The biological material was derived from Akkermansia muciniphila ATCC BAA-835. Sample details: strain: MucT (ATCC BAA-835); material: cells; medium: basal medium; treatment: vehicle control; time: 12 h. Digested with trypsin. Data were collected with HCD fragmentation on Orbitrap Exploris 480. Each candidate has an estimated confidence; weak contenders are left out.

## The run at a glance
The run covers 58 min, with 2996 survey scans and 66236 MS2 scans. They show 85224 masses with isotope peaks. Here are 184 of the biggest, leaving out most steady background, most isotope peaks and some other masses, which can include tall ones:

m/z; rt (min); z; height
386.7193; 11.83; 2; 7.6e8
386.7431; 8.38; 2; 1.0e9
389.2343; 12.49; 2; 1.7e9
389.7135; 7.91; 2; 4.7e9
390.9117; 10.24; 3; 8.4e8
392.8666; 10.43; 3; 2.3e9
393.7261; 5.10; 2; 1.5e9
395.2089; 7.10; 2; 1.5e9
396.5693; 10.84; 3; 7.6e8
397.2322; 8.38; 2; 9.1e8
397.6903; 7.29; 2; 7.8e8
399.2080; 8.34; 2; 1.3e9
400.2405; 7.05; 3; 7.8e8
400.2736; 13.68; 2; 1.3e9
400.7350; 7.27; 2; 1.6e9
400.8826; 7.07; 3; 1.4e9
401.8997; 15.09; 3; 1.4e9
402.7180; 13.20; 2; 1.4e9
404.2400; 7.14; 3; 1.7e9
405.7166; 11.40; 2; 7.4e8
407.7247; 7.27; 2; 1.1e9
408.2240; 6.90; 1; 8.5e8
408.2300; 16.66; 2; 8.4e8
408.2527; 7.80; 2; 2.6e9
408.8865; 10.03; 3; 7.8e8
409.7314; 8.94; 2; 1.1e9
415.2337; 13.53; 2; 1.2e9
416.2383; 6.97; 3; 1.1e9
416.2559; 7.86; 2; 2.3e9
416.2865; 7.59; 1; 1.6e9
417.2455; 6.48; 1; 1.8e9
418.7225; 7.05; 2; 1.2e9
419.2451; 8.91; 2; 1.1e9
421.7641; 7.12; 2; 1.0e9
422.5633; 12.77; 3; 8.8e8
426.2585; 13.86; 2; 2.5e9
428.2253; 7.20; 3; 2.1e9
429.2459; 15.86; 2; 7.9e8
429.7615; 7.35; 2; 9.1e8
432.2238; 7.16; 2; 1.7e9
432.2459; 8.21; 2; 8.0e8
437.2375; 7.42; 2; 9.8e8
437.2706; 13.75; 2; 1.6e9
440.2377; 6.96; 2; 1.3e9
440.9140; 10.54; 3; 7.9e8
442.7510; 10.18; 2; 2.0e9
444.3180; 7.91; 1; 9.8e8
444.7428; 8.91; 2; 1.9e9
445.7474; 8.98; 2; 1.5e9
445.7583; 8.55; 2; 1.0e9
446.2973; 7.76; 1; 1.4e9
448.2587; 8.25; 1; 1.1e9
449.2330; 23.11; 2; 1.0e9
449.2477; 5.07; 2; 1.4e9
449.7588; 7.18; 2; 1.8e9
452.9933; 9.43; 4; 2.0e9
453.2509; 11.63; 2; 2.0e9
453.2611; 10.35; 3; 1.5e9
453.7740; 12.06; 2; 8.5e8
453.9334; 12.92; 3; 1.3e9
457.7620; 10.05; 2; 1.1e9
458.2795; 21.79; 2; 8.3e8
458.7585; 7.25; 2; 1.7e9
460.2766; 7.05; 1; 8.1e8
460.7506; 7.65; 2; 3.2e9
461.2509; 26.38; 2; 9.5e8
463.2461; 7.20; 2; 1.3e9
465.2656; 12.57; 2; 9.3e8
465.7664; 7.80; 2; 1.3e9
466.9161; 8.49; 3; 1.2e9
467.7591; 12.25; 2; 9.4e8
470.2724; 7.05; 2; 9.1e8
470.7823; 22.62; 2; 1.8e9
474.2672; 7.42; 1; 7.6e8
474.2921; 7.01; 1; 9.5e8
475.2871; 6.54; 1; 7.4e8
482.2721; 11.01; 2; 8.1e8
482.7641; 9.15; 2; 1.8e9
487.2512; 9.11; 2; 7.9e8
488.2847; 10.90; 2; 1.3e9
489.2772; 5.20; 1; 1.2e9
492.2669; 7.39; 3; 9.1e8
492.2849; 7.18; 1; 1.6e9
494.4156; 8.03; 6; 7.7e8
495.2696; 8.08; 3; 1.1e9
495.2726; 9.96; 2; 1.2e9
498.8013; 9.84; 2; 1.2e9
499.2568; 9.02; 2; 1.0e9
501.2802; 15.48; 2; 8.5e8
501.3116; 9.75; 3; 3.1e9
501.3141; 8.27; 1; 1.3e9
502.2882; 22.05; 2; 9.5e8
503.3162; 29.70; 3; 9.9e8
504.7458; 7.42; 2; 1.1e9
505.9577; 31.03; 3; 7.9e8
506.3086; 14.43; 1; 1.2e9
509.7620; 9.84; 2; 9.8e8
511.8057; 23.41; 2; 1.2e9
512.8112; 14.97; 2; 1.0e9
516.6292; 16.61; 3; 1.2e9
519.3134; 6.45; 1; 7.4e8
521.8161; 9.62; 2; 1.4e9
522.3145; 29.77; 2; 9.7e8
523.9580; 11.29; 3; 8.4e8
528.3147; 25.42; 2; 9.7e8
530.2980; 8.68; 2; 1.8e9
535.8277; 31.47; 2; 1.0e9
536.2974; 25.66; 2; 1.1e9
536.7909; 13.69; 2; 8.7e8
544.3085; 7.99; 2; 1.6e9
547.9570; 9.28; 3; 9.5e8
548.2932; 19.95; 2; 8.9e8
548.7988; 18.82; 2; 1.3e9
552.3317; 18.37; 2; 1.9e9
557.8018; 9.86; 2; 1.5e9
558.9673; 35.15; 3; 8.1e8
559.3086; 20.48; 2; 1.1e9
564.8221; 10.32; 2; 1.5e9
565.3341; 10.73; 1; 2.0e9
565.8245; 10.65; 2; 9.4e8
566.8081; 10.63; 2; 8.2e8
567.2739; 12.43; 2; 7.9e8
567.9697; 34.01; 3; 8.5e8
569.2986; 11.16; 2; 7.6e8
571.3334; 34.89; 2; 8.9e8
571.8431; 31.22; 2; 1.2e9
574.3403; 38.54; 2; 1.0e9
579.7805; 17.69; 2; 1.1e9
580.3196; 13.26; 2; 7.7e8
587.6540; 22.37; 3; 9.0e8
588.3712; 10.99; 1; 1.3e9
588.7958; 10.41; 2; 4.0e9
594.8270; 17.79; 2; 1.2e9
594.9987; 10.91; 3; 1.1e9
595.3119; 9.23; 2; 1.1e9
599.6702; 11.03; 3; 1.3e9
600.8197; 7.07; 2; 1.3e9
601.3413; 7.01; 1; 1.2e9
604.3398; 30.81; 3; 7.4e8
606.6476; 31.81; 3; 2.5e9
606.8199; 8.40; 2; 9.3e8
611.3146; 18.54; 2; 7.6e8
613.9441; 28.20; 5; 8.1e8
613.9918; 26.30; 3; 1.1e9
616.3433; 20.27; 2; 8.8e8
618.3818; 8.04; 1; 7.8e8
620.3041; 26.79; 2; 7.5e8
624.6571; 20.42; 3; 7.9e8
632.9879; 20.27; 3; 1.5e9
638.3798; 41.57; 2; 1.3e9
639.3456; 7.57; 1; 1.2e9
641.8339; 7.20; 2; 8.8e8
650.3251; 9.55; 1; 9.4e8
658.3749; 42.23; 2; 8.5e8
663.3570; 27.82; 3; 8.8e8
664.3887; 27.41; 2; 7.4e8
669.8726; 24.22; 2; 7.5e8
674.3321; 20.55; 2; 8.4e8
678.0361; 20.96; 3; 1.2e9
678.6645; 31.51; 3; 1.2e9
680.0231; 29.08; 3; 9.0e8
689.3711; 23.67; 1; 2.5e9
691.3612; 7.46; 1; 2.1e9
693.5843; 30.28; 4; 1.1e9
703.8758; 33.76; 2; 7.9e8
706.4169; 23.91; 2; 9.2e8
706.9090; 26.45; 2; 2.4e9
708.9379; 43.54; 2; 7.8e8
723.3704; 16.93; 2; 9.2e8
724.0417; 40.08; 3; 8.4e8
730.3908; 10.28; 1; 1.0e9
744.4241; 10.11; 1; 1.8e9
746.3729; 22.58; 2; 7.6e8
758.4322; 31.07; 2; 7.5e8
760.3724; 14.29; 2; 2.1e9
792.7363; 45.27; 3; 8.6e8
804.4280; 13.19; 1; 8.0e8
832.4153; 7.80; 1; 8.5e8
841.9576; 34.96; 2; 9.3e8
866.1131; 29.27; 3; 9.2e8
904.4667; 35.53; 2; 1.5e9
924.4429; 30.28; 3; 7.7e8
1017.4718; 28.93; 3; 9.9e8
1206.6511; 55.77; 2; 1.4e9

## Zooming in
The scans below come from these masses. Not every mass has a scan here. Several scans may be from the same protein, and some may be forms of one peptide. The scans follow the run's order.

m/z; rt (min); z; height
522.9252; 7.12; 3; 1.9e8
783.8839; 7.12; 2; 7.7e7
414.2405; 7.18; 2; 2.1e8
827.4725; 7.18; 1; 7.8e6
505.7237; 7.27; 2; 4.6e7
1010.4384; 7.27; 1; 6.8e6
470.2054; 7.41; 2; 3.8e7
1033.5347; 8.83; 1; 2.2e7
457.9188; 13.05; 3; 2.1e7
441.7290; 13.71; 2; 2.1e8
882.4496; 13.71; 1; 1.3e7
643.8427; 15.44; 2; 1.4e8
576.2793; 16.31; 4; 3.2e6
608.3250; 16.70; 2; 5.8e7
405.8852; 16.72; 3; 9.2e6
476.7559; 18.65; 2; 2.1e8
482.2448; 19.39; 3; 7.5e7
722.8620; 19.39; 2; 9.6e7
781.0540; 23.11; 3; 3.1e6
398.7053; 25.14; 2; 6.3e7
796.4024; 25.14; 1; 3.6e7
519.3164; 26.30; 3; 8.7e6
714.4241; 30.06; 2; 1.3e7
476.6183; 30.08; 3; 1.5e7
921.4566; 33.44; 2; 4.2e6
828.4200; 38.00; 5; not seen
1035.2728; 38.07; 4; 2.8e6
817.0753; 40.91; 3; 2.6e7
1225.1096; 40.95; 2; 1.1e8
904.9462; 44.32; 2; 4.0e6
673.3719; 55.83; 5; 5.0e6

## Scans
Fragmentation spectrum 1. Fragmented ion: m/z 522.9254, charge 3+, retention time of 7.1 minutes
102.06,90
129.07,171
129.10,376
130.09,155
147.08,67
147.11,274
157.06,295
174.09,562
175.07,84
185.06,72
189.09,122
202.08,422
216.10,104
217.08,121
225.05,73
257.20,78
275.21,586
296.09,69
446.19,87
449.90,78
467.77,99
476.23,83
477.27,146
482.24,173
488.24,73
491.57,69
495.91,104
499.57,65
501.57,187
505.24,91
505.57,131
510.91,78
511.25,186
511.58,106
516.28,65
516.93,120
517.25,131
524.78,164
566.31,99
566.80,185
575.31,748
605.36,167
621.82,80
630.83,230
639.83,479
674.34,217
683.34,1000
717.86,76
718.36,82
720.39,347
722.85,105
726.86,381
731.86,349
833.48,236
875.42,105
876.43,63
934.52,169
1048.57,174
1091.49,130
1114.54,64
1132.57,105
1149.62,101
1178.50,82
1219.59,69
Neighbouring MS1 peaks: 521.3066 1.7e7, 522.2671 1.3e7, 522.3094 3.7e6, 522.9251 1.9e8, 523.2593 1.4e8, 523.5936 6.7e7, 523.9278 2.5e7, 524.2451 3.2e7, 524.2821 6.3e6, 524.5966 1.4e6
Hits:
- NSSETNTLDKSDKK, 99%
Ions assigned:
imm(E) 102.06
y1-H2O 129.10
y1-NH3 130.09
int(SS-CO) 147.08
y1 147.11
int(SS-H2O) 157.06
a2 174.09
int(SS) 175.07
b2-NH3 185.06
int(SE-CO) 189.09
b2 202.08
int(TN) 216.10
int(SE) 217.08
y2-H2O 257.20
y2 275.21
int(ETNT) 446.19
y8 2+ 467.77
y4 477.27
y9-NH3 2+ 516.28
precursor-H2O 3+ 516.93
precursor-NH3 3+ 517.25
y9 2+ 524.78
y10-H2O 2+ 566.31
y10-NH3 2+ 566.80
y10 2+ 575.31
y5 605.36
y11-H2O 2+ 630.83
y11 2+ 639.83
y12-H2O 2+ 674.34
y12 2+ 683.34
y13-H2O 2+ 717.86
y13-NH3 2+ 718.36
y6 720.39
y13 2+ 726.86
y7 833.48
y8 934.52
y9 1048.57
y10-NH3 1132.57
y10 1149.62

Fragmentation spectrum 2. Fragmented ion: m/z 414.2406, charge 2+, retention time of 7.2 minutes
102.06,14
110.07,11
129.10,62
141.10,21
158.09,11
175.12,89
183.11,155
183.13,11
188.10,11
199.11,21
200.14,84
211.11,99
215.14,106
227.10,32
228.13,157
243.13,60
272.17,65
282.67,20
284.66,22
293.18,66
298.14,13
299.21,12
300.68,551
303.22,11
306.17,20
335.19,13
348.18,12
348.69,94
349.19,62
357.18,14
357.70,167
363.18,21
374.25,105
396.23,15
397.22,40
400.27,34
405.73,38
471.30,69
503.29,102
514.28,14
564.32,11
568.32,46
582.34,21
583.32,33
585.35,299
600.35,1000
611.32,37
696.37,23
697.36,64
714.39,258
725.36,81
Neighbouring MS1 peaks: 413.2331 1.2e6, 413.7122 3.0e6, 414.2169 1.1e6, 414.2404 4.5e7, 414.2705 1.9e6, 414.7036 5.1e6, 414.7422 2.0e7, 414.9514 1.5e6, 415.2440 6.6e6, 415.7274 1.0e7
Hits:
- LNPEAKR, 99%
Ions assigned:
imm(E) 102.06
y1-NH3 158.09
y1 175.12
int(PE-CO) 199.11
a2 200.14
b2-NH3 211.11
int(PE) 227.10
b2 228.13
int(PEA) 298.14
y5 2+ 300.68
y2 303.22
y6-H2O 2+ 348.69
y6-NH3 2+ 349.19
y6 2+ 357.70
y3 374.25
precursor-NH3 2+ 405.73
y4 503.29
y5-H2O 582.34
y5-NH3 583.32
y5 600.35
y6-H2O 696.37
y6-NH3 697.36
y6 714.39

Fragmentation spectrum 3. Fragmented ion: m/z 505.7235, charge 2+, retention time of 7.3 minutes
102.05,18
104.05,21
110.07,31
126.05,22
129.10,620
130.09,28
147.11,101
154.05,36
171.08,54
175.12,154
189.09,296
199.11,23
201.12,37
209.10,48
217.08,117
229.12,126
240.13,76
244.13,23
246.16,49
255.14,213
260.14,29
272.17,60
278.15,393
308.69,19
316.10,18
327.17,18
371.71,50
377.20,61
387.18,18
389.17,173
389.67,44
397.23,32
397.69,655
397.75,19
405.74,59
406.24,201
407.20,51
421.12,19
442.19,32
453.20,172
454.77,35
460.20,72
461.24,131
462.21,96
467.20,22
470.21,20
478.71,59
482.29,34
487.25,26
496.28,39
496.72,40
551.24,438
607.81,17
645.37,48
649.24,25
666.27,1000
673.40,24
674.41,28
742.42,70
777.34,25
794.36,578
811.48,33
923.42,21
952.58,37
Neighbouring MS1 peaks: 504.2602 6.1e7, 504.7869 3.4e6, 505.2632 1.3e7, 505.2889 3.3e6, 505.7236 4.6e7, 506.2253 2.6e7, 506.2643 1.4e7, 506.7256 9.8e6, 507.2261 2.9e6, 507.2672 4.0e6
Hits:
- SEKDC[Propionamide]MAR, 90%
Ions assigned:
imm(E) 102.05
imm(M) 104.05
y1 175.12
a2 189.09
b2 217.08
int(KD) 244.13
y2 246.16
b3-H2O 327.17
y3 377.20
y6-NH3 2+ 389.17
y6 2+ 397.69
int(DC[Propionamide]M) 421.12
b4-H2O 442.19
y7-H2O 2+ 453.20
b4 460.20
y7 2+ 462.21
precursor-H2O 2+ 496.72
y4 551.24
y5-NH3 649.24
y5 666.27
y6-NH3 777.34
y6 794.36

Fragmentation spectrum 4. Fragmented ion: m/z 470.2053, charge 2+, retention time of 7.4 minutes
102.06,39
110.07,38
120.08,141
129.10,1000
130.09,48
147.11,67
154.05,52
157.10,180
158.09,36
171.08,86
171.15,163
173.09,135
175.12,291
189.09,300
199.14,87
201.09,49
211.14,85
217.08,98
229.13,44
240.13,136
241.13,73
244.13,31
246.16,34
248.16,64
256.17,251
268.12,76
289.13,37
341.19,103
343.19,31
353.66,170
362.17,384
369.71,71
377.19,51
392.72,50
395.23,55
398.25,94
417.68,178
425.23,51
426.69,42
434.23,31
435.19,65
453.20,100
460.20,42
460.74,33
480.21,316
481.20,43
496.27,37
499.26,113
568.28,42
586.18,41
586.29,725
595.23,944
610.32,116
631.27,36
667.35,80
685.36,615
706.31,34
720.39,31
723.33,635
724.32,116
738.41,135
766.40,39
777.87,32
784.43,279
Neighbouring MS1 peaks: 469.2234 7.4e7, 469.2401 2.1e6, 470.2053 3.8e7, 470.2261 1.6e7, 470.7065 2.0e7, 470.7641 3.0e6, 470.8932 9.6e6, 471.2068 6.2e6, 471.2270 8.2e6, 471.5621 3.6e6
Against scan 3, this peptide measures about 71.04 Da lighter. The peaks in common include that scan's b2, y1, y2 and y3. Shifted by that mass, divided by the ion's charge: scan 3's y4 to 480.21, y5 to 595.23, y6 to 723.33, y6 2+ to 362.17, y7 2+ to 426.69.
Hits:
- SEKDCMAR, 99%
Ions assigned:
imm(E) 102.06
y1-NH3 158.09
y1 175.12
a2 189.09
b2 217.08
y2-NH3 229.13
y2 246.16
y6-NH3 2+ 353.66
y6 2+ 362.17
y3 377.19
y7-H2O 2+ 417.68
y7 2+ 426.69
y4 480.21
y5 595.23
y6-NH3 706.31
y6 723.33

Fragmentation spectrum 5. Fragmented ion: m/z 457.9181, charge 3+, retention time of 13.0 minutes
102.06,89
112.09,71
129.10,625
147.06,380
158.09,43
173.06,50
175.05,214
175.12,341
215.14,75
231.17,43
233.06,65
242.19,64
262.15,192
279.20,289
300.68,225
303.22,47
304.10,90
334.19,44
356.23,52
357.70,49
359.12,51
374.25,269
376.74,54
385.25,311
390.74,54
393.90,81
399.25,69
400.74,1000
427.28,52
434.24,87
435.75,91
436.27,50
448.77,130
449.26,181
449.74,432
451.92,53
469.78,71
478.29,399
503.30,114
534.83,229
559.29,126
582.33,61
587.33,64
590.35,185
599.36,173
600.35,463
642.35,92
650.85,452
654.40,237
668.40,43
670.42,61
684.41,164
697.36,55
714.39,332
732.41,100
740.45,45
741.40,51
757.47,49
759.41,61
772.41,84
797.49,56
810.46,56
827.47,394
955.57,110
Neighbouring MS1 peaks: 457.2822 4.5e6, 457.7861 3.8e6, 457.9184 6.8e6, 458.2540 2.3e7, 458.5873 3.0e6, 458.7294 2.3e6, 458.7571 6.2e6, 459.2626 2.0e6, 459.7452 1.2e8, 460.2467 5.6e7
Relative to scan 2, the neutral mass is about 544.27 Da heavier. The peaks in common include scan 2's y1, y2, y3, y4, y5, y5 2+, y6 and y6 2+. Moved by the same mass: scan 2's b2 to 772.41 (b7 here).
Hits:
- ACEIKLNPEAKR, 99%
Ions assigned:
imm(E) 102.06
imm(R-NH3) 112.09
a2 147.06
y1-NH3 158.09
b2 175.05
y1 175.12
int(CE) 233.06
int(IK) 242.19
y5 2+ 300.68
y2 303.22
b3 304.10
int(KLN) 356.23
y6 2+ 357.70
y3 374.25
y11 3+ 434.24
precursor-H2O 3+ 451.92
y8-NH3 2+ 469.78
y8 2+ 478.29
y4 503.30
y9 2+ 534.83
y5-H2O 582.33
y10-H2O 2+ 590.35
y10 2+ 599.36
y5 600.35
y11-NH3 2+ 642.35
y11 2+ 650.85
y6-NH3 697.36
y6 714.39
b7 772.41
y7-NH3 810.46
y7 827.47
y8 955.57

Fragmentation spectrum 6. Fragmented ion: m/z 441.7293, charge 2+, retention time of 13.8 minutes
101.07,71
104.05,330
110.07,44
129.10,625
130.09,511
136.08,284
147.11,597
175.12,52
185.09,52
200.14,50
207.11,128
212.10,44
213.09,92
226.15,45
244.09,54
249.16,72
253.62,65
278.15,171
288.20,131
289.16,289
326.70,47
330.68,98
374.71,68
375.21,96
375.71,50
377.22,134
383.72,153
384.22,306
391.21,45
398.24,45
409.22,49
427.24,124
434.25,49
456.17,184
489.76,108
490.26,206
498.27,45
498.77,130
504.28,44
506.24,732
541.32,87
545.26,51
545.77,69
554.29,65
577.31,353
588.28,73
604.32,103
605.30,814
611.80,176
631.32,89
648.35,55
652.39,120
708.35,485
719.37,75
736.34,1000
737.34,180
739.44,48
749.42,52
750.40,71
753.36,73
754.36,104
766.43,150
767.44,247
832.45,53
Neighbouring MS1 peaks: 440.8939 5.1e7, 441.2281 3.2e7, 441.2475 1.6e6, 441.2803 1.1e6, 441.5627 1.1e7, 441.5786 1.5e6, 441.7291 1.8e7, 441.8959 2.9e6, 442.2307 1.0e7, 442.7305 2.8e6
Hits:
- SFRDVMK, 99%
Ions assigned:
imm(M) 104.05
y1-H2O 129.10
y1-NH3 130.09
y1 147.11
a2 207.11
b4 2+ 253.62
y2 278.15
y3 377.22
b3 391.21
b4 506.24
a5 577.31
b5-NH3 588.28
b5 605.30
y5-NH3 631.32
y5 648.35
a6 708.35
b6 736.34

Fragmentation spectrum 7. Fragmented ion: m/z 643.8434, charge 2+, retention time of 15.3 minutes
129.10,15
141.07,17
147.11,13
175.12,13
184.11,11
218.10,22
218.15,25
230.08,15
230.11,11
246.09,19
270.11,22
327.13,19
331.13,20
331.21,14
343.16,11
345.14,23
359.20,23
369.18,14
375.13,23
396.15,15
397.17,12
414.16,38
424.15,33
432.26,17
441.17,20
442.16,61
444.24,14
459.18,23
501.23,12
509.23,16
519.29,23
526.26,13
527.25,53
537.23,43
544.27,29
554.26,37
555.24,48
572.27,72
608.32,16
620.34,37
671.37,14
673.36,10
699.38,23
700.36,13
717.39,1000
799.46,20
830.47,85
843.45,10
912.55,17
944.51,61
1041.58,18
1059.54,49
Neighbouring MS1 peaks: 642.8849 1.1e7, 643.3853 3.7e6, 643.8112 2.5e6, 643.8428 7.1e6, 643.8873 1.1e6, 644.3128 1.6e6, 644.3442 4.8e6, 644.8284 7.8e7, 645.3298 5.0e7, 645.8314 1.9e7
Hits:
- AC[Propionamide]EIKLNPEAK, 40%
Ions assigned:
y1-H2O 129.10
y1 147.11
a2 218.10
y2 218.15
b2 246.09
b3 375.13
y4 444.24
b9-H2O 2+ 526.26
y10 2+ 608.32
y6 671.37
y7 799.46
b7 843.45
y8 912.55

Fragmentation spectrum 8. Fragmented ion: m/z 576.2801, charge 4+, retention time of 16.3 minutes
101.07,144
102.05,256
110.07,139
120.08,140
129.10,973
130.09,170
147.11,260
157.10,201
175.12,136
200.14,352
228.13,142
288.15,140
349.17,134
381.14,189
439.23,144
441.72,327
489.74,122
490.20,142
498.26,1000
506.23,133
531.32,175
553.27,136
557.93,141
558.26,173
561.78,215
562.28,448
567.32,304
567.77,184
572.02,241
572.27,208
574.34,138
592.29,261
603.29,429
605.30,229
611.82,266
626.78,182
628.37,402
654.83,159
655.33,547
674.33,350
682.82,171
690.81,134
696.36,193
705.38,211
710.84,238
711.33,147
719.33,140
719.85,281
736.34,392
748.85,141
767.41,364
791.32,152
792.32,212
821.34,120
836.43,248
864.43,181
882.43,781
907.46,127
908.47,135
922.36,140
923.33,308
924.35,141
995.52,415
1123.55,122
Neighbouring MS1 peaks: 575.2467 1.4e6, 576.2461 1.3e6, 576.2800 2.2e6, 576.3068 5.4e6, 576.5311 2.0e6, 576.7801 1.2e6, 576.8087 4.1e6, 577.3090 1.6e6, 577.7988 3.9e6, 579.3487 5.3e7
Compared with scan 6, this peptide measures about 1419.65 Da heavier. Shared peaks include that scan's b4, b5, b6 and y1.
Hits:
- SFRDVMKNSSETNTLDKSDK, 99%
Ions assigned:
imm(E) 102.05
imm(F) 120.08
y1-H2O 129.10
y1-NH3 130.09
y1 147.11
y3 349.17
b8 2+ 489.74
b4 506.23
b10-H2O 2+ 567.77
precursor-NH3 4+ 572.02
precursor-NH3 4+ isotope 572.27
y5 592.29
b5 605.30
b12-H2O 2+ 682.82
y6 705.38
y13-NH3 2+ 711.33
b19 3+ 719.33
b6 736.34
b13 2+ 748.85
b7 864.43
Likely also present: GVIDAEKYTR [z=2] - b2 157.10, y1 175.12, y3 439.23, y4 567.32, y5 696.36, y6 767.41, y7 882.43, y8 995.52

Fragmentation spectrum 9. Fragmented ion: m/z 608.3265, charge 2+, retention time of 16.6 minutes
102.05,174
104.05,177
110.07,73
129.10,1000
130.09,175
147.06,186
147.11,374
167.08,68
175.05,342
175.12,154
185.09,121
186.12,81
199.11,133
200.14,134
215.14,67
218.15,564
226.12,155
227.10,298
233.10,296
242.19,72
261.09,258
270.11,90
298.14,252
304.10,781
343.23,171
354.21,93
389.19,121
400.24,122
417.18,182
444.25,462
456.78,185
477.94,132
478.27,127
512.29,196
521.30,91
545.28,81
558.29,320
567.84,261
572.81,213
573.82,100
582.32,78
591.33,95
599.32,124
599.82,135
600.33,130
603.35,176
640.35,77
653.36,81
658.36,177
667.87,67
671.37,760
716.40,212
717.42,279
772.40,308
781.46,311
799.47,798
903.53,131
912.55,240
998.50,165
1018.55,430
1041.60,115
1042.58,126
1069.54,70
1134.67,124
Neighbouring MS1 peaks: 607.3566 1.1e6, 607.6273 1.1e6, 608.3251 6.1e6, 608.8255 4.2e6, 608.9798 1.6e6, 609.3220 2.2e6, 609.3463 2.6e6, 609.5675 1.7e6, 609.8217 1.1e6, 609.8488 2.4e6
Relative to scan 5, this peptide measures about 156.09 Da lighter. Shared peaks include scan 5's b2, b3 and b7. Moved by the same mass: scan 5's y3 to 218.15 (y2 here), y5 to 444.25 (y4 here), y6 to 558.29 (y5 here), y7 to 671.37 (y6 here), y8 to 799.47 (y7 here).
Hits:
- ACEIKLNPEAK, 99%
Ions assigned:
imm(E) 102.05
y1-H2O 129.10
y1-NH3 130.09
a2 147.06
y1 147.11
b2 175.05
int(PE-CO) 199.11
y2-H2O 200.14
y2 218.15
int(PE) 227.10
int(IK) 242.19
int(PEA) 298.14
b3 304.10
a4 389.19
y7 2+ 400.24
b4 417.18
y4 444.25
y8 2+ 456.78
y9-H2O 2+ 512.29
y9 2+ 521.30
b5 545.28
y5 558.29
y10 2+ 572.81
precursor-H2O 2+ 599.32
precursor-H2O 2+ isotope 599.82
b6-H2O 640.35
y6-H2O 653.36
b6 658.36
y6 671.37
b7 772.40
y7-H2O 781.46
y7 799.47
y8 912.55
b9 998.50
y9 1041.60
b10 1069.54

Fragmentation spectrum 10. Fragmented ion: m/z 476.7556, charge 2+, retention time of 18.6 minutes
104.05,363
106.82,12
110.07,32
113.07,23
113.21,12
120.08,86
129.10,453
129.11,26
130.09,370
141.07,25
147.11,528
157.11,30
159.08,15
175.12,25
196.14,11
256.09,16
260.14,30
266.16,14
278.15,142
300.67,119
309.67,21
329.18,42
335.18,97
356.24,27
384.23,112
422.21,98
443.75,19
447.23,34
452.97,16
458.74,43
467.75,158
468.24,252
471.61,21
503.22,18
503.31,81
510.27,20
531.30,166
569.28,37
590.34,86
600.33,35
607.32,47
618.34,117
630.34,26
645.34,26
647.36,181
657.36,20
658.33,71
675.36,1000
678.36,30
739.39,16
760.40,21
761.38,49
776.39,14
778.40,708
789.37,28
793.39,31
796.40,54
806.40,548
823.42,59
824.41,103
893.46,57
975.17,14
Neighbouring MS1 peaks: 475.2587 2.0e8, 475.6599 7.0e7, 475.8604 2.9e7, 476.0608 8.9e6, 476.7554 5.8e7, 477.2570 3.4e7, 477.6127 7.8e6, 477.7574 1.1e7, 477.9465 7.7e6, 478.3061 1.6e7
Hits:
- RGGLFSGMK, 99%
Ions assigned:
imm(M) 104.05
imm(F) 120.08
y1-H2O 129.10
a1 129.11
y1-NH3 130.09
y1 147.11
y2-H2O 260.14
b5 2+ 266.16
y2 278.15
b6-H2O 2+ 300.67
b6 2+ 309.67
b7-H2O 2+ 329.18
y3 335.18
a4 356.24
b4 384.23
y4 422.21
precursor-H2O 2+ 467.75
precursor-NH3 2+ 468.24
a5 503.31
b5 531.30
y5 569.28
a6 590.34
b6-H2O 600.33
b6 618.34
a7 647.36
b7-NH3 658.33
b7 675.36
y7 739.39
a8 778.40
b8-NH3 789.37
y8 796.40
b8 806.40

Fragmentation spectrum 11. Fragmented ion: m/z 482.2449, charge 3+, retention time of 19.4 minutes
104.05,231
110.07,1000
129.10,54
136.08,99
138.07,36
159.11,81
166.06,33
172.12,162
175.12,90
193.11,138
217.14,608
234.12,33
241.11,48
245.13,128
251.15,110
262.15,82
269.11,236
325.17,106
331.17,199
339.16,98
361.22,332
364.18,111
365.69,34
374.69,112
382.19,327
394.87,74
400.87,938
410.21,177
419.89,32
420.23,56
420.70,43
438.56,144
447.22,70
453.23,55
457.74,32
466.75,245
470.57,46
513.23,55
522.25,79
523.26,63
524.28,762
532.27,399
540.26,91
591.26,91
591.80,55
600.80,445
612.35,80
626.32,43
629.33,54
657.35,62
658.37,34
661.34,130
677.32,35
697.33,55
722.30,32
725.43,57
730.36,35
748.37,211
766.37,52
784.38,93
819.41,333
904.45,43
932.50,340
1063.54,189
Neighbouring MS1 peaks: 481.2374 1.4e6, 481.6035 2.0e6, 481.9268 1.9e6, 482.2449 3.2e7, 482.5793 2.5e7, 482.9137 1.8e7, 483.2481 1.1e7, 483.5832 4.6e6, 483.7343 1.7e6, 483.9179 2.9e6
Hits:
- MLHMLASHYVSR, 99%
Ions assigned:
imm(M) 104.05
imm(H) 110.07
imm(Y) 136.08
y1 175.12
a2 217.14
int(HM-CO) 241.11
b2 245.13
int(LH) 251.15
y2 262.15
int(HM) 269.11
y5 2+ 331.17
y3 361.22
b3-H2O 364.18
y6-H2O 2+ 365.69
y6 2+ 374.69
b3 382.19
y10 3+ 400.87
y7 2+ 410.21
y11 3+ 438.56
int(HMLA) 453.23
y8-H2O 2+ 457.74
y8 2+ 466.75
b4 513.23
y9-H2O 2+ 523.26
y4 524.28
y9 2+ 532.27
y10-H2O 2+ 591.80
y10 2+ 600.80
b5 626.32
y11 2+ 657.35
y5 661.34
y6-H2O 730.36
y6 748.37
b7-H2O 766.37
b7 784.38
y7 819.41
y8 932.50
y9 1063.54
Likely also present: VRAVGELMANQCR [z=3] - y5 591.26, b6 612.35, y6 722.30, b7 725.43

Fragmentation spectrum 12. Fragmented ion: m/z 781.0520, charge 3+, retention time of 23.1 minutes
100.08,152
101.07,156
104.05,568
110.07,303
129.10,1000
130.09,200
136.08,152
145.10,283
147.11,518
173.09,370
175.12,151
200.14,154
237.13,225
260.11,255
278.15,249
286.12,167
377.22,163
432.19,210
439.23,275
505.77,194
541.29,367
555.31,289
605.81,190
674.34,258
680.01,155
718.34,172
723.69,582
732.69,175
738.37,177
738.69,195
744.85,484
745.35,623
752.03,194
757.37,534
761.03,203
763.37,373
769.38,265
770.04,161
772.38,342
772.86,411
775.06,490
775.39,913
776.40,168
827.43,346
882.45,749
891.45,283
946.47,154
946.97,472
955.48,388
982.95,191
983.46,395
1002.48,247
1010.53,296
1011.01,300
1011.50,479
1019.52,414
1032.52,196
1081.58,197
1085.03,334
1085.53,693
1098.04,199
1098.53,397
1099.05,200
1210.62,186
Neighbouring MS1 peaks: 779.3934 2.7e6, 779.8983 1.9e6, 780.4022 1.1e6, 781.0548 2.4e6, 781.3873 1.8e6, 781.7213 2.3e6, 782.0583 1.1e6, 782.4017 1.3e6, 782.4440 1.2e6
Relative to scan 6, the neutral mass is about 1458.69 Da heavier. Shared peaks include that scan's y1, y2 and y3. Shifted by that mass, divided by the ion's charge: scan 6's b4 2+ to 982.95 (b16 2+ here).
Hits:
- ATMQQQKWEEAKSFRDVMK, 99%
Ions assigned:
imm(Q) 101.07
imm(M) 104.05
y1-H2O 129.10
y1-NH3 130.09
a2 145.10
y1 147.11
b2 173.09
int(AK) 200.14
int(MQ) 260.11
y2 278.15
b3-H2O 286.12
y3 377.22
b4 432.19
y8 2+ 505.77
y9 2+ 541.29
y10 2+ 605.81
y16 3+ 680.01
y17 3+ 723.69
y18 3+ 757.37
y12 2+ 763.37
precursor-H2O 3+ 775.06
precursor-NH3 3+ 775.39
y13 2+ 827.43
y7 882.45
y14 2+ 891.45
y15-H2O 2+ 946.47
y15-NH3 2+ 946.97
y15 2+ 955.48
b16 2+ 982.95
b16 2+ isotope 983.46
b8 1002.48
y8 1010.53
y16-NH3 2+ 1011.01
y16 2+ 1019.52
b17 2+ 1032.52
y9 1081.58
y17 2+ 1085.03
y17 2+ isotope 1085.53
b18 2+ 1098.04
y10 1210.62

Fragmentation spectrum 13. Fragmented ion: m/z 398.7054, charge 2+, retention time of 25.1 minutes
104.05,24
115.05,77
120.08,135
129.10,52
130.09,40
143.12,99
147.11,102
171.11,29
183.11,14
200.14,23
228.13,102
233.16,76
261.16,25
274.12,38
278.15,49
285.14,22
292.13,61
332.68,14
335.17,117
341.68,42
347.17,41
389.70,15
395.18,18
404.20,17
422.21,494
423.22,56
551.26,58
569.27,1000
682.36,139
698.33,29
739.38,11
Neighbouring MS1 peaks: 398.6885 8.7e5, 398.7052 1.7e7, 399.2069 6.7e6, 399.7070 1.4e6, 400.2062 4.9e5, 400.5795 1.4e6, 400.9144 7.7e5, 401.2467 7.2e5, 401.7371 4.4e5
Relative to scan 10, this peptide measures about 156.10 Da lighter. Recurring here: scan 10's y1, y2, y3, y4, y5 and y7. Moved by the same mass: scan 10's b4 to 228.13 (b3 here).
Hits:
- GGLFSGMK, 99%
Ions assigned:
imm(M) 104.05
b2 115.05
imm(F) 120.08
y1-H2O 129.10
y1-NH3 130.09
int(GL-CO) 143.12
y1 147.11
int(GL) 171.11
a3 200.14
b3 228.13
int(LF-CO) 233.16
int(LF) 261.16
int(FSG-H2O) 274.12
y2 278.15
y5 2+ 285.14
int(FSG) 292.13
y6-H2O 2+ 332.68
y3 335.17
y6 2+ 341.68
precursor-H2O 2+ 389.70
y4-H2O 404.20
y4 422.21
y5-H2O 551.26
y5 569.27
y6 682.36
y7 739.38

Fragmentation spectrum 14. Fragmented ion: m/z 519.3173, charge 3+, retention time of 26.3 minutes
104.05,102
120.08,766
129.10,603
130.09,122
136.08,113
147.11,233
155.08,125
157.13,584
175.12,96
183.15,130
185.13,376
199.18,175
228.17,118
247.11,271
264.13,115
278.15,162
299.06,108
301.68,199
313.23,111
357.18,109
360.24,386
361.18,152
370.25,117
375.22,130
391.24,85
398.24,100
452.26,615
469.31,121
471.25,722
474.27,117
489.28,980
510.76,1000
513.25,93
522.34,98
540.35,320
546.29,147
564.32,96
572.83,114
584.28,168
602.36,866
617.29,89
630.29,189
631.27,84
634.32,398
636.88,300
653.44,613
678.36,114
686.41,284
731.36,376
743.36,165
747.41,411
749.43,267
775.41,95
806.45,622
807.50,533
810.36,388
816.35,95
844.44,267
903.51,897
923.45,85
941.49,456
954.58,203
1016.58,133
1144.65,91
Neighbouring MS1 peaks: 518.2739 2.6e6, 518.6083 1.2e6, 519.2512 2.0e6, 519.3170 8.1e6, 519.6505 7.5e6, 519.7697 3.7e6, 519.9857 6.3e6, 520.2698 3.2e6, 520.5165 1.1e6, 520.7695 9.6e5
Hits:
- ALVKQLPGFLEGRK, 99%
Ions assigned:
imm(F) 120.08
y1-H2O 129.10
y1-NH3 130.09
y1 147.11
int(PG) 155.08
a2 157.13
b2 185.13
int(VK) 228.17
y5 2+ 301.68
y3 360.24
int(KQL) 370.25
y6 2+ 375.22
y8 2+ 452.26
int(LVKQ) 469.31
y4 489.28
b5-H2O 522.34
b5 540.35
y10-NH3 2+ 564.32
y10 2+ 572.83
y5 602.36
y11 2+ 636.88
b6 653.44
y12 2+ 686.41
y6 749.43
y7 806.45
b8 807.50
y8 903.51
b9 954.58
y9 1016.58
y10 1144.65

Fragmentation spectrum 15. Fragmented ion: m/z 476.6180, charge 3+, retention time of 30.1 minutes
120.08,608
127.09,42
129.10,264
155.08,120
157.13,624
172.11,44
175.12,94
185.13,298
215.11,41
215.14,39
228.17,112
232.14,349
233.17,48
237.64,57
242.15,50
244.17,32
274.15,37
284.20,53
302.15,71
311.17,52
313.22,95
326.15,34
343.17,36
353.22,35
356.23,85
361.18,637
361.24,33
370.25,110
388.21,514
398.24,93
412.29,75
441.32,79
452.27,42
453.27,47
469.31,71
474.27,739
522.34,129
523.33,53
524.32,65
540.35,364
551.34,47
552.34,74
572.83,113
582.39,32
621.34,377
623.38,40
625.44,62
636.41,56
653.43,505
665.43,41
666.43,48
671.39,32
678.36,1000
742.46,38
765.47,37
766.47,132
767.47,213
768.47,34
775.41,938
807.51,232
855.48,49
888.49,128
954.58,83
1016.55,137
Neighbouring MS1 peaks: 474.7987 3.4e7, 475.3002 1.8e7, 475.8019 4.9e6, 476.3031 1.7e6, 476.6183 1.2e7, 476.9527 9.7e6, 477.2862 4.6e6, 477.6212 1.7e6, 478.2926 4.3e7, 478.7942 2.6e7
Relative to scan 14, the neutral mass is about 128.10 Da lighter. Shared peaks include that scan's b2, b5, b6, b8 and b9. Moved by the same mass, divided by the ion's charge: scan 14's y3 to 232.14 (y2 here), y4 to 361.18 (y3 here), y5 to 474.27 (y4 here), y5 2+ to 237.64 (y4 2+ here), y6 to 621.34 (y5 here).
Hits:
- ALVKQLPGFLEGR, 99%
Ions assigned:
imm(F) 120.08
int(PG-CO) 127.09
int(PG) 155.08
a2 157.13
y1 175.12
b2 185.13
y2-NH3 215.11
int(VK) 228.17
y2 232.14
y4 2+ 237.64
int(QL) 242.15
b3 284.20
int(PGF) 302.15
y5 2+ 311.17
y3-H2O 343.17
int(VKQ) 356.23
y3 361.18
int(KQL) 370.25
y7 2+ 388.21
b4 412.29
int(LVKQ) 469.31
y4 474.27
b5-H2O 522.34
b5 540.35
y10 2+ 572.83
y5 621.34
a6 625.44
b6-NH3 636.41
b6 653.43
y6 678.36
y7 775.41
b8 807.51
y8 888.49
b9 954.58
y9 1016.55

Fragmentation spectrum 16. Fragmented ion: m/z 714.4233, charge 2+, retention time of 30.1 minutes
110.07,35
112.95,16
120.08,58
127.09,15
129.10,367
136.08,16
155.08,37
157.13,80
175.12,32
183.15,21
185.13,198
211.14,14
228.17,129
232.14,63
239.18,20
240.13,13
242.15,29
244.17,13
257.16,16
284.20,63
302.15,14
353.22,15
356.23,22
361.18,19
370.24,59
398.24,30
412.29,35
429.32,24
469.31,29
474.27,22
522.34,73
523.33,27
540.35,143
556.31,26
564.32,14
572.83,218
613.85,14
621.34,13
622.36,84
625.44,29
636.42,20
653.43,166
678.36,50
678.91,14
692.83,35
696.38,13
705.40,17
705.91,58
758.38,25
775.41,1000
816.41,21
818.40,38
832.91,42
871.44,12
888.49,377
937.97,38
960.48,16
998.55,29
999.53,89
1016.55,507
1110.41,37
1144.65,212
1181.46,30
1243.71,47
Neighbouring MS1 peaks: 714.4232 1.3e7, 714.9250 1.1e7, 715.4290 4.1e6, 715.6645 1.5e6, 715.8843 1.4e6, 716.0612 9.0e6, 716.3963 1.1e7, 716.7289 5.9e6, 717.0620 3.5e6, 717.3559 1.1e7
The same neutral mass as scan 15, at another charge and at about the same time. Recurring here: scan 15's y3, y4, y5, y6, y7, y8, y9 and y10 2+.
Hits:
- ALVKQLPGFLEGR, 99%
Ions assigned:
imm(F) 120.08
int(PG-CO) 127.09
int(PG) 155.08
a2 157.13
y1 175.12
int(LP-CO) 183.15
b2 185.13
int(LP) 211.14
int(VK) 228.17
y2 232.14
int(QL) 242.15
int(KQ) 257.16
b3 284.20
int(PGF) 302.15
int(VKQ) 356.23
y3 361.18
int(KQL) 370.24
b4 412.29
int(LVKQ) 469.31
y4 474.27
b5-H2O 522.34
b5 540.35
y10-NH3 2+ 564.32
y10 2+ 572.83
y11-NH3 2+ 613.85
y5 621.34
y11 2+ 622.36
a6 625.44
b6 653.43
y6 678.36
y12 2+ 678.91
precursor-NH3 2+ 705.91
y7-NH3 758.38
y7 775.41
y8 888.49
y9-H2O 998.55
y9-NH3 999.53
y9 1016.55
y10 1144.65
y11 1243.71

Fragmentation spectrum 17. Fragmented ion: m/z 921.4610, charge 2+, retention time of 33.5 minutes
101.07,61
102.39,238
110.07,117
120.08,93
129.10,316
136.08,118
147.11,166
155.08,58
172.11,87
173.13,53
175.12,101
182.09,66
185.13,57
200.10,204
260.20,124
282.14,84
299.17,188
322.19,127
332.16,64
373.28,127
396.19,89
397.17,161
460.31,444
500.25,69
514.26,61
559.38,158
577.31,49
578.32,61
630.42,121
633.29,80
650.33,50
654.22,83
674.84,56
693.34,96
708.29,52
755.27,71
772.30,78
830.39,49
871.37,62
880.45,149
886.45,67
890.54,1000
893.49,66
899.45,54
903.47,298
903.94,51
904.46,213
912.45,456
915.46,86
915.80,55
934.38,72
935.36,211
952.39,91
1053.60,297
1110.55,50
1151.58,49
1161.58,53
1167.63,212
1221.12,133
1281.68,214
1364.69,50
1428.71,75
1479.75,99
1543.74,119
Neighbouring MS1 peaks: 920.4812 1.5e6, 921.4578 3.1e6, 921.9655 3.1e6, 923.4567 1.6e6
Hits:
- QAVDM[Oxidation]NNYPYAVSLLK, 99%
Ions assigned:
a1 101.07
y1-H2O 129.10
imm(Y) 136.08
y1 147.11
a2 172.11
b2-H2O 182.09
b2 200.10
y2 260.20
b3-NH3 282.14
b3 299.17
int(PYA) 332.16
y3 373.28
b4-H2O 396.19
b4-NH3 397.17
y4 460.31
y5 559.38
y6 630.42
b7-NH3 772.30
y8 890.54
precursor-H2O 2+ 912.45
b8-H2O 934.38
b8-NH3 935.36
b8 952.39
y9 1053.60
y10 1167.63
y11 1281.68
y12 1428.71
y13-CH4SO 1479.75
y13 1543.74

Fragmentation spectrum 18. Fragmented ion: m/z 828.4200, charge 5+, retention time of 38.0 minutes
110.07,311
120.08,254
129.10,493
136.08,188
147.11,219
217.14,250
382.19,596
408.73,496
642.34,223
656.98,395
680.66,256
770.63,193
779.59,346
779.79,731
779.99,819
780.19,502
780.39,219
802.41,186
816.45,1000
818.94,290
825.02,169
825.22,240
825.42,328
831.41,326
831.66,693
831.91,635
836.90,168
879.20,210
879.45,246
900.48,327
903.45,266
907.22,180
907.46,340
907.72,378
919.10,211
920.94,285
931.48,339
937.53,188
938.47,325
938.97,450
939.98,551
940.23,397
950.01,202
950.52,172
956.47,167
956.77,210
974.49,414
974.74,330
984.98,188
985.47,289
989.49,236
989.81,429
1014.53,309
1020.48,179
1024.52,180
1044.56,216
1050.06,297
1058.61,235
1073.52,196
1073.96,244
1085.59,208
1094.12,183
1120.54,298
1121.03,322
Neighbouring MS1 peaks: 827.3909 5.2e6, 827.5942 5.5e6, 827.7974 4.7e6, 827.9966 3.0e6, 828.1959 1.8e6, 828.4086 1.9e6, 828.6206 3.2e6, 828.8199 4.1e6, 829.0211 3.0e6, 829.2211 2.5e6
Hits:
- MLHMLASHYVSRDMPAQAAEVYHDLVKLDPTDSVAVK, 90%
Ions assigned:
imm(H) 110.07
y1-H2O 129.10
imm(Y) 136.08
y1 147.11
a2 217.14
b3 382.19
y8 2+ 408.73
b17 3+ 656.98
b18 3+ 680.66
y35 5+ 779.59
y35 5+ isotope 779.79
y35 5+ 2nd isotope 779.99
y35 5+ 3rd isotope 780.19
y8 816.45
y15 2+ 818.94
precursor-NH3 5+ 825.02
precursor-NH3 5+ isotope 825.22
precursor-NH3 5+ 2nd isotope 825.42
b14 2+ 836.90
y16 2+ 900.48
b8-H2O 903.45
b16 2+ 920.94
y9 931.48
y17 2+ 950.01
b25 3+ 956.47
b17 2+ 984.98
b26 3+ 989.49
y18 2+ 1014.53
b18 2+ 1020.48
y10 1044.56
y19 2+ 1050.06
y20 2+ 1085.59
b20 2+ 1120.54

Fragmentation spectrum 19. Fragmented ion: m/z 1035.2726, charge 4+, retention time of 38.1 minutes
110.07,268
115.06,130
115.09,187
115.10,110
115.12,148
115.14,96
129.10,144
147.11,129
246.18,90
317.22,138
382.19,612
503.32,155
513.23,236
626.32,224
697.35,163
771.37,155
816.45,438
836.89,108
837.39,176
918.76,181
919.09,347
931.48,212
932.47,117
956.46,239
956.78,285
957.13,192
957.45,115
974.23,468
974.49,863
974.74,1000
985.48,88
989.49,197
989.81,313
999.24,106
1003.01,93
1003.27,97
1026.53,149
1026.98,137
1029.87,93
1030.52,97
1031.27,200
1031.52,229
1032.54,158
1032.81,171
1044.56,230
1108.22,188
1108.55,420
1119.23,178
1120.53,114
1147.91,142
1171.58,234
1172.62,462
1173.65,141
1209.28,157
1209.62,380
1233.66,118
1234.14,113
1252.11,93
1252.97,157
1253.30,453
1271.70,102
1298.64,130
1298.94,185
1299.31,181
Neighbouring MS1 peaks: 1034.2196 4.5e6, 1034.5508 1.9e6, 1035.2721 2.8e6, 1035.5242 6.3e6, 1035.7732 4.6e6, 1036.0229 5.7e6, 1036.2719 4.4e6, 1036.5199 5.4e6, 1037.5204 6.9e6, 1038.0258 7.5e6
Same neutral mass as scan 18, at another charge and at about the same time. The peaks in common include that scan's b14 2+, b20 2+, b25 3+, b26 3+, y1, y8, y9 and y10.
Hits:
- MLHMLASHYVSRDMPAQAAEVYHDLVKLDPTDSVAVK, 99%
Ions assigned:
imm(H) 110.07
y1-H2O 129.10
y1 147.11
y2 246.18
y3 317.22
b3 382.19
y5 503.32
b4 513.23
b5 626.32
b6 697.35
b13 2+ 771.37
y8 816.45
b14 2+ 836.89
b14 2+ isotope 837.39
b24 3+ 918.76
b24 3+ isotope 919.09
y9 931.48
b25 3+ 956.46
y35 4+ 974.23
y35 4+ isotope 974.49
y35 4+ 2nd isotope 974.74
b26 3+ 989.49
y10 1044.56
b29 3+ 1108.22
b29 3+ isotope 1108.55
b20 2+ 1120.53
y31 3+ 1147.91
y32 3+ 1171.58
y33 3+ 1209.28
y33 3+ isotope 1209.62
y23 2+ 1233.66
y34 3+ 1252.97
y34 3+ isotope 1253.30
y12 1271.70
y35 3+ 1298.64

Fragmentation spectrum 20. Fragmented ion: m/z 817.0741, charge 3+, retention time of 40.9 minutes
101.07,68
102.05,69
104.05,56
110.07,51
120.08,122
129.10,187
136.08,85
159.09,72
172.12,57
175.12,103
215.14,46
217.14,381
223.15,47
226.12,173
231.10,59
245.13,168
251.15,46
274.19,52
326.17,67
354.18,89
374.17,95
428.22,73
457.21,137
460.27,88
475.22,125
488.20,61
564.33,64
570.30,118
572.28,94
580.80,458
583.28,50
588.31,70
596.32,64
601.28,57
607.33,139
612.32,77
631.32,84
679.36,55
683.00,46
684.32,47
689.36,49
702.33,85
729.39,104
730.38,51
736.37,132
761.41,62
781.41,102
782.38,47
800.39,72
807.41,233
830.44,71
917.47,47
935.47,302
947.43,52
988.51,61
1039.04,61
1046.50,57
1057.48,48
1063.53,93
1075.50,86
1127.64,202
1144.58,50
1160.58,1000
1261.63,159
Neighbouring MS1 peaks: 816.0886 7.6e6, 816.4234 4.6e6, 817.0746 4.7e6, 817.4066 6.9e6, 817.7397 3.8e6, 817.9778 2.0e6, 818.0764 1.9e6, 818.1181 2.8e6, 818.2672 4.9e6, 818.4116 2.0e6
Hits:
- MIETITEEQLTPQQAEFWVR, 99%
Ions assigned:
imm(Q) 101.07
imm(E) 102.05
imm(M) 104.05
imm(F) 120.08
imm(W) 159.09
y1 175.12
int(TI) 215.14
a2 217.14
int(PQ) 226.12
int(ET) 231.10
b2 245.13
y2 274.19
int(PQQ) 354.18
b3 374.17
b4-H2O 457.21
y3 460.27
b4 475.22
int(TEEQ) 488.20
b5-H2O 570.30
y9-NH3 2+ 572.28
y9 2+ 580.80
b5 588.31
y4 607.33
y10 2+ 631.32
b6 689.36
y5 736.37
b7-H2O 800.39
y6 807.41
y7 935.47
b8 947.43
y8-NH3 1046.50
b9-H2O 1057.48
y8 1063.53
b9 1075.50
y9 1160.58
y10 1261.63

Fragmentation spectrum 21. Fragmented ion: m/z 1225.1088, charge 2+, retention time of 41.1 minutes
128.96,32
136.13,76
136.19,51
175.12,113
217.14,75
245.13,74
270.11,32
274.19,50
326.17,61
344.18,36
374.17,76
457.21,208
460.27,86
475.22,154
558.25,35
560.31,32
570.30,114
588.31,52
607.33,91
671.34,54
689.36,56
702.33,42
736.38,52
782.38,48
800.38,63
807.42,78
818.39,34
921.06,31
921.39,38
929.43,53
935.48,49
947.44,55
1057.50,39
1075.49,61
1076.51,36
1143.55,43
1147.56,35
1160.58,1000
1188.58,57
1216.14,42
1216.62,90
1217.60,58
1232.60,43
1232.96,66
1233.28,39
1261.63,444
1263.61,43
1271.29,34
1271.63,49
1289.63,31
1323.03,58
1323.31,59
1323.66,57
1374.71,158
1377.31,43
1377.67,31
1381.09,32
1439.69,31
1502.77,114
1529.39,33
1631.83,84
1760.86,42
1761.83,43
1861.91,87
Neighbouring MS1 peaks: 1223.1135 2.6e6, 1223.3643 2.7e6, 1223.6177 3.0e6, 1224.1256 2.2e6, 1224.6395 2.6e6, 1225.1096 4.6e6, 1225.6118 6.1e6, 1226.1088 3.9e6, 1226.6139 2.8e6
Same neutral mass as scan 20, at another charge and at about the same time. The peaks in common include scan 20's y2, y3, y4, y5, y6, y7, y9 and y10.
Hits:
- MIETITEEQLTPQQAEFWVR, 99%
Ions assigned:
y1 175.12
a2 217.14
b2 245.13
y2 274.19
int(IET-H2O) 326.17
int(IET) 344.18
b3 374.17
b4-H2O 457.21
y3 460.27
b4 475.22
b5-H2O 570.30
b5 588.31
y4 607.33
b6-H2O 671.34
b6 689.36
y5 736.38
b7-H2O 800.38
y6 807.42
b7 818.39
b8-H2O 929.43
y7 935.48
b8 947.44
b9 1075.49
y9-NH3 1143.55
y9 1160.58
b10 1188.58
y10 1261.63
b11-H2O 1271.63
b11 1289.63
y11 1374.71
y12 1502.77
y13 1631.83
y14 1760.86
y15 1861.91

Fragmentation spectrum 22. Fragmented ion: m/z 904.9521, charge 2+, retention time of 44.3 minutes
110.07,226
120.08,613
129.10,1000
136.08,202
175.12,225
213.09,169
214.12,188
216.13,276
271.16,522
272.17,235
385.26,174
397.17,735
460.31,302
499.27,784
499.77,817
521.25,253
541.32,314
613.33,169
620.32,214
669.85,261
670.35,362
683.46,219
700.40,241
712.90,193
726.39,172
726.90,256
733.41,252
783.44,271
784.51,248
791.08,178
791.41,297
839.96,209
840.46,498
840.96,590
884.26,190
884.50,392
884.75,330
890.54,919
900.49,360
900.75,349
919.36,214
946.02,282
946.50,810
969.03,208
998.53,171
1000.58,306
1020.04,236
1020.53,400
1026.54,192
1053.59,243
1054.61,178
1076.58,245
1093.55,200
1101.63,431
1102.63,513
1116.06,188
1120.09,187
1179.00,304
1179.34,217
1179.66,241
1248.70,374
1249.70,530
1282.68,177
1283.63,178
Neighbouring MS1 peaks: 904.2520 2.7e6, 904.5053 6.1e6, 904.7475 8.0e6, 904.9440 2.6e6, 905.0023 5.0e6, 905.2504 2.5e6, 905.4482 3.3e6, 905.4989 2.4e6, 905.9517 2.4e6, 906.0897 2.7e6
Compared with scan 17, this peptide measures about 33.02 Da lighter. Recurring here: that scan's y4, y8 and y9. Shifted by that mass: that scan's b8 to 919.36.
Hits:
- [Gln->pyro-Glu]-QAVDMNNYPYAVSLLK, 90%
Ions assigned:
y1-H2O 129.10
imm(Y) 136.08
b4 397.17
y4 460.31
y8 890.54
b8 919.36
y9 1053.59

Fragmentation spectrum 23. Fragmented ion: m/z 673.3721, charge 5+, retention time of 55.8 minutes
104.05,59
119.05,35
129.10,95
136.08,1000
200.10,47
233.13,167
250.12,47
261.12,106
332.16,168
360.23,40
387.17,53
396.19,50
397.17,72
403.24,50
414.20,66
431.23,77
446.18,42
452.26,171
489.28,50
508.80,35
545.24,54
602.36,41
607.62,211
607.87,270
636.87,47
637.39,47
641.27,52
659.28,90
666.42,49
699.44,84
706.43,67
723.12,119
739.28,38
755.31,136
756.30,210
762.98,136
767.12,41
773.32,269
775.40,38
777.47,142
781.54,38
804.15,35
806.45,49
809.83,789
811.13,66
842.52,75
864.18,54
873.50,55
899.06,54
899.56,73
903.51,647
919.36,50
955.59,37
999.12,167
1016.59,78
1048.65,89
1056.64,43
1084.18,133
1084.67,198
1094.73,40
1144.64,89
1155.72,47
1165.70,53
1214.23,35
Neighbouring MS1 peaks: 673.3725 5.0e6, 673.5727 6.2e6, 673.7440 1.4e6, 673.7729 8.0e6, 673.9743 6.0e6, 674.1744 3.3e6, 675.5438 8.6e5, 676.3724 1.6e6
Relative to scan 14, the neutral mass is about 1806.89 Da heavier. Recurring here: that scan's y4, y5, y7, y8, y8 2+, y9, y10 and y11 2+.
Hits:
- QAVDMNNYPYAVSLLKALVKQLPGFLEGRK, 99%
Ions assigned:
imm(M) 104.05
y1-H2O 129.10
imm(Y) 136.08
b2 200.10
int(YP-CO) 233.13
int(YP) 261.12
int(PYA) 332.16
y3 360.23
b4-H2O 396.19
b4-NH3 397.17
b4 414.20
int(PYAV) 431.23
y8 2+ 452.26
y4 489.28
y9 2+ 508.80
b5 545.24
y5 602.36
y11 2+ 636.87
b6-H2O 641.27
b6 659.28
y18 3+ 666.42
y19 3+ 699.44
y20 3+ 723.12
b7-H2O 755.31
b7-NH3 756.30
b7 773.32
y21 3+ 777.47
y7 806.45
y22 3+ 809.83
y15 2+ 842.52
y23 3+ 864.18
y16 2+ 899.06
y16 2+ isotope 899.56
y8 903.51
b8-NH3 919.36
y18 2+ 999.12
y9 1016.59
y19 2+ 1048.65
y20 2+ 1084.18
y10 1144.64
y21 2+ 1165.70
y22 2+ 1214.23

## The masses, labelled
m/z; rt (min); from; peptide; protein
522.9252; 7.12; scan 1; NSSETNTLDKSDKK; Tetratricopeptide repeat protein (B2UKZ2)
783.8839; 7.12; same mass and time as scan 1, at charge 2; NSSETNTLDKSDKK; Tetratricopeptide repeat protein (B2UKZ2)
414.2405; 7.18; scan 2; LNPEAKR; Tetratricopeptide repeat protein (B2UKZ2)
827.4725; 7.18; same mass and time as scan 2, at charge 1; LNPEAKR; Tetratricopeptide repeat protein (B2UKZ2)
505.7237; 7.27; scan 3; SEKDC[Propionamide]MAR; Tetratricopeptide repeat protein (B2UKZ2)
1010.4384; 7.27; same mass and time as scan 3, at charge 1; SEKDC[Propionamide]MAR; Tetratricopeptide repeat protein (B2UKZ2)
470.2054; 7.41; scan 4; SEKDCMAR; Tetratricopeptide repeat protein (B2UKZ2)
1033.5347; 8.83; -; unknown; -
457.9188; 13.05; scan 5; ACEIKLNPEAKR; Tetratricopeptide repeat protein (B2UKZ2)
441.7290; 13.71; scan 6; SFRDVMK; Tetratricopeptide repeat protein (B2UKZ2)
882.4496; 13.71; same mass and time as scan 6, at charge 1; SFRDVMK; Tetratricopeptide repeat protein (B2UKZ2)
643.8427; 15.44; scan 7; AC[Propionamide]EIKLNPEAK (only a guess); Tetratricopeptide repeat protein (B2UKZ2), if the peptide is right
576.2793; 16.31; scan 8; SFRDVMKNSSETNTLDKSDK; Tetratricopeptide repeat protein (B2UKZ2)
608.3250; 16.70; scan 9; ACEIKLNPEAK; Tetratricopeptide repeat protein (B2UKZ2)
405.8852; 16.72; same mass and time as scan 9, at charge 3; ACEIKLNPEAK; Tetratricopeptide repeat protein (B2UKZ2)
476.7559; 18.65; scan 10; RGGLFSGMK; Tetratricopeptide repeat protein (B2UKZ2)
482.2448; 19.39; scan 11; MLHMLASHYVSR; Tetratricopeptide repeat protein (B2UKZ2)
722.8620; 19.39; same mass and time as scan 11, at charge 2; MLHMLASHYVSR; Tetratricopeptide repeat protein (B2UKZ2)
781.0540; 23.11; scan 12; ATMQQQKWEEAKSFRDVMK; Tetratricopeptide repeat protein (B2UKZ2)
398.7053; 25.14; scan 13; GGLFSGMK; Tetratricopeptide repeat protein (B2UKZ2)
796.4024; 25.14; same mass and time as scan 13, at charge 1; GGLFSGMK; Tetratricopeptide repeat protein (B2UKZ2)
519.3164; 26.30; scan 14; ALVKQLPGFLEGRK; Tetratricopeptide repeat protein (B2UKZ2)
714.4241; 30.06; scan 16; ALVKQLPGFLEGR; Tetratricopeptide repeat protein (B2UKZ2)
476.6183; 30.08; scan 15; ALVKQLPGFLEGR; Tetratricopeptide repeat protein (B2UKZ2)
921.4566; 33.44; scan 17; QAVDM[Oxidation]NNYPYAVSLLK; Tetratricopeptide repeat protein (B2UKZ2)
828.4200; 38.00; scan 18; MLHMLASHYVSRDMPAQAAEVYHDLVKLDPTDSVAVK; Tetratricopeptide repeat protein (B2UKZ2)
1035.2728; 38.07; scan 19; MLHMLASHYVSRDMPAQAAEVYHDLVKLDPTDSVAVK; Tetratricopeptide repeat protein (B2UKZ2)
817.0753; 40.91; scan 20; MIETITEEQLTPQQAEFWVR; Tetratricopeptide repeat protein (B2UKZ2)
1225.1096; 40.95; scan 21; MIETITEEQLTPQQAEFWVR; Tetratricopeptide repeat protein (B2UKZ2)
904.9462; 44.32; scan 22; [Gln->pyro-Glu]-QAVDMNNYPYAVSLLK; Tetratricopeptide repeat protein (B2UKZ2)
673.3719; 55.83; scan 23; QAVDMNNYPYAVSLLKALVKQLPGFLEGRK; Tetratricopeptide repeat protein (B2UKZ2)

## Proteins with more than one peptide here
- Scans 1, 2, 3, 4, 5, 6, 8, 9, 10, 11, 12, 13, 14, 15, 16, 17, 18, 19, 20, 21, 22 and 23: 17 peptides of Tetratricopeptide repeat protein (Amuc_1443, B2UKZ2). These scans cover residues 1-20, 23-52, 56-75 and 142-219 of its 460 residues. Scan 7 may belong here too.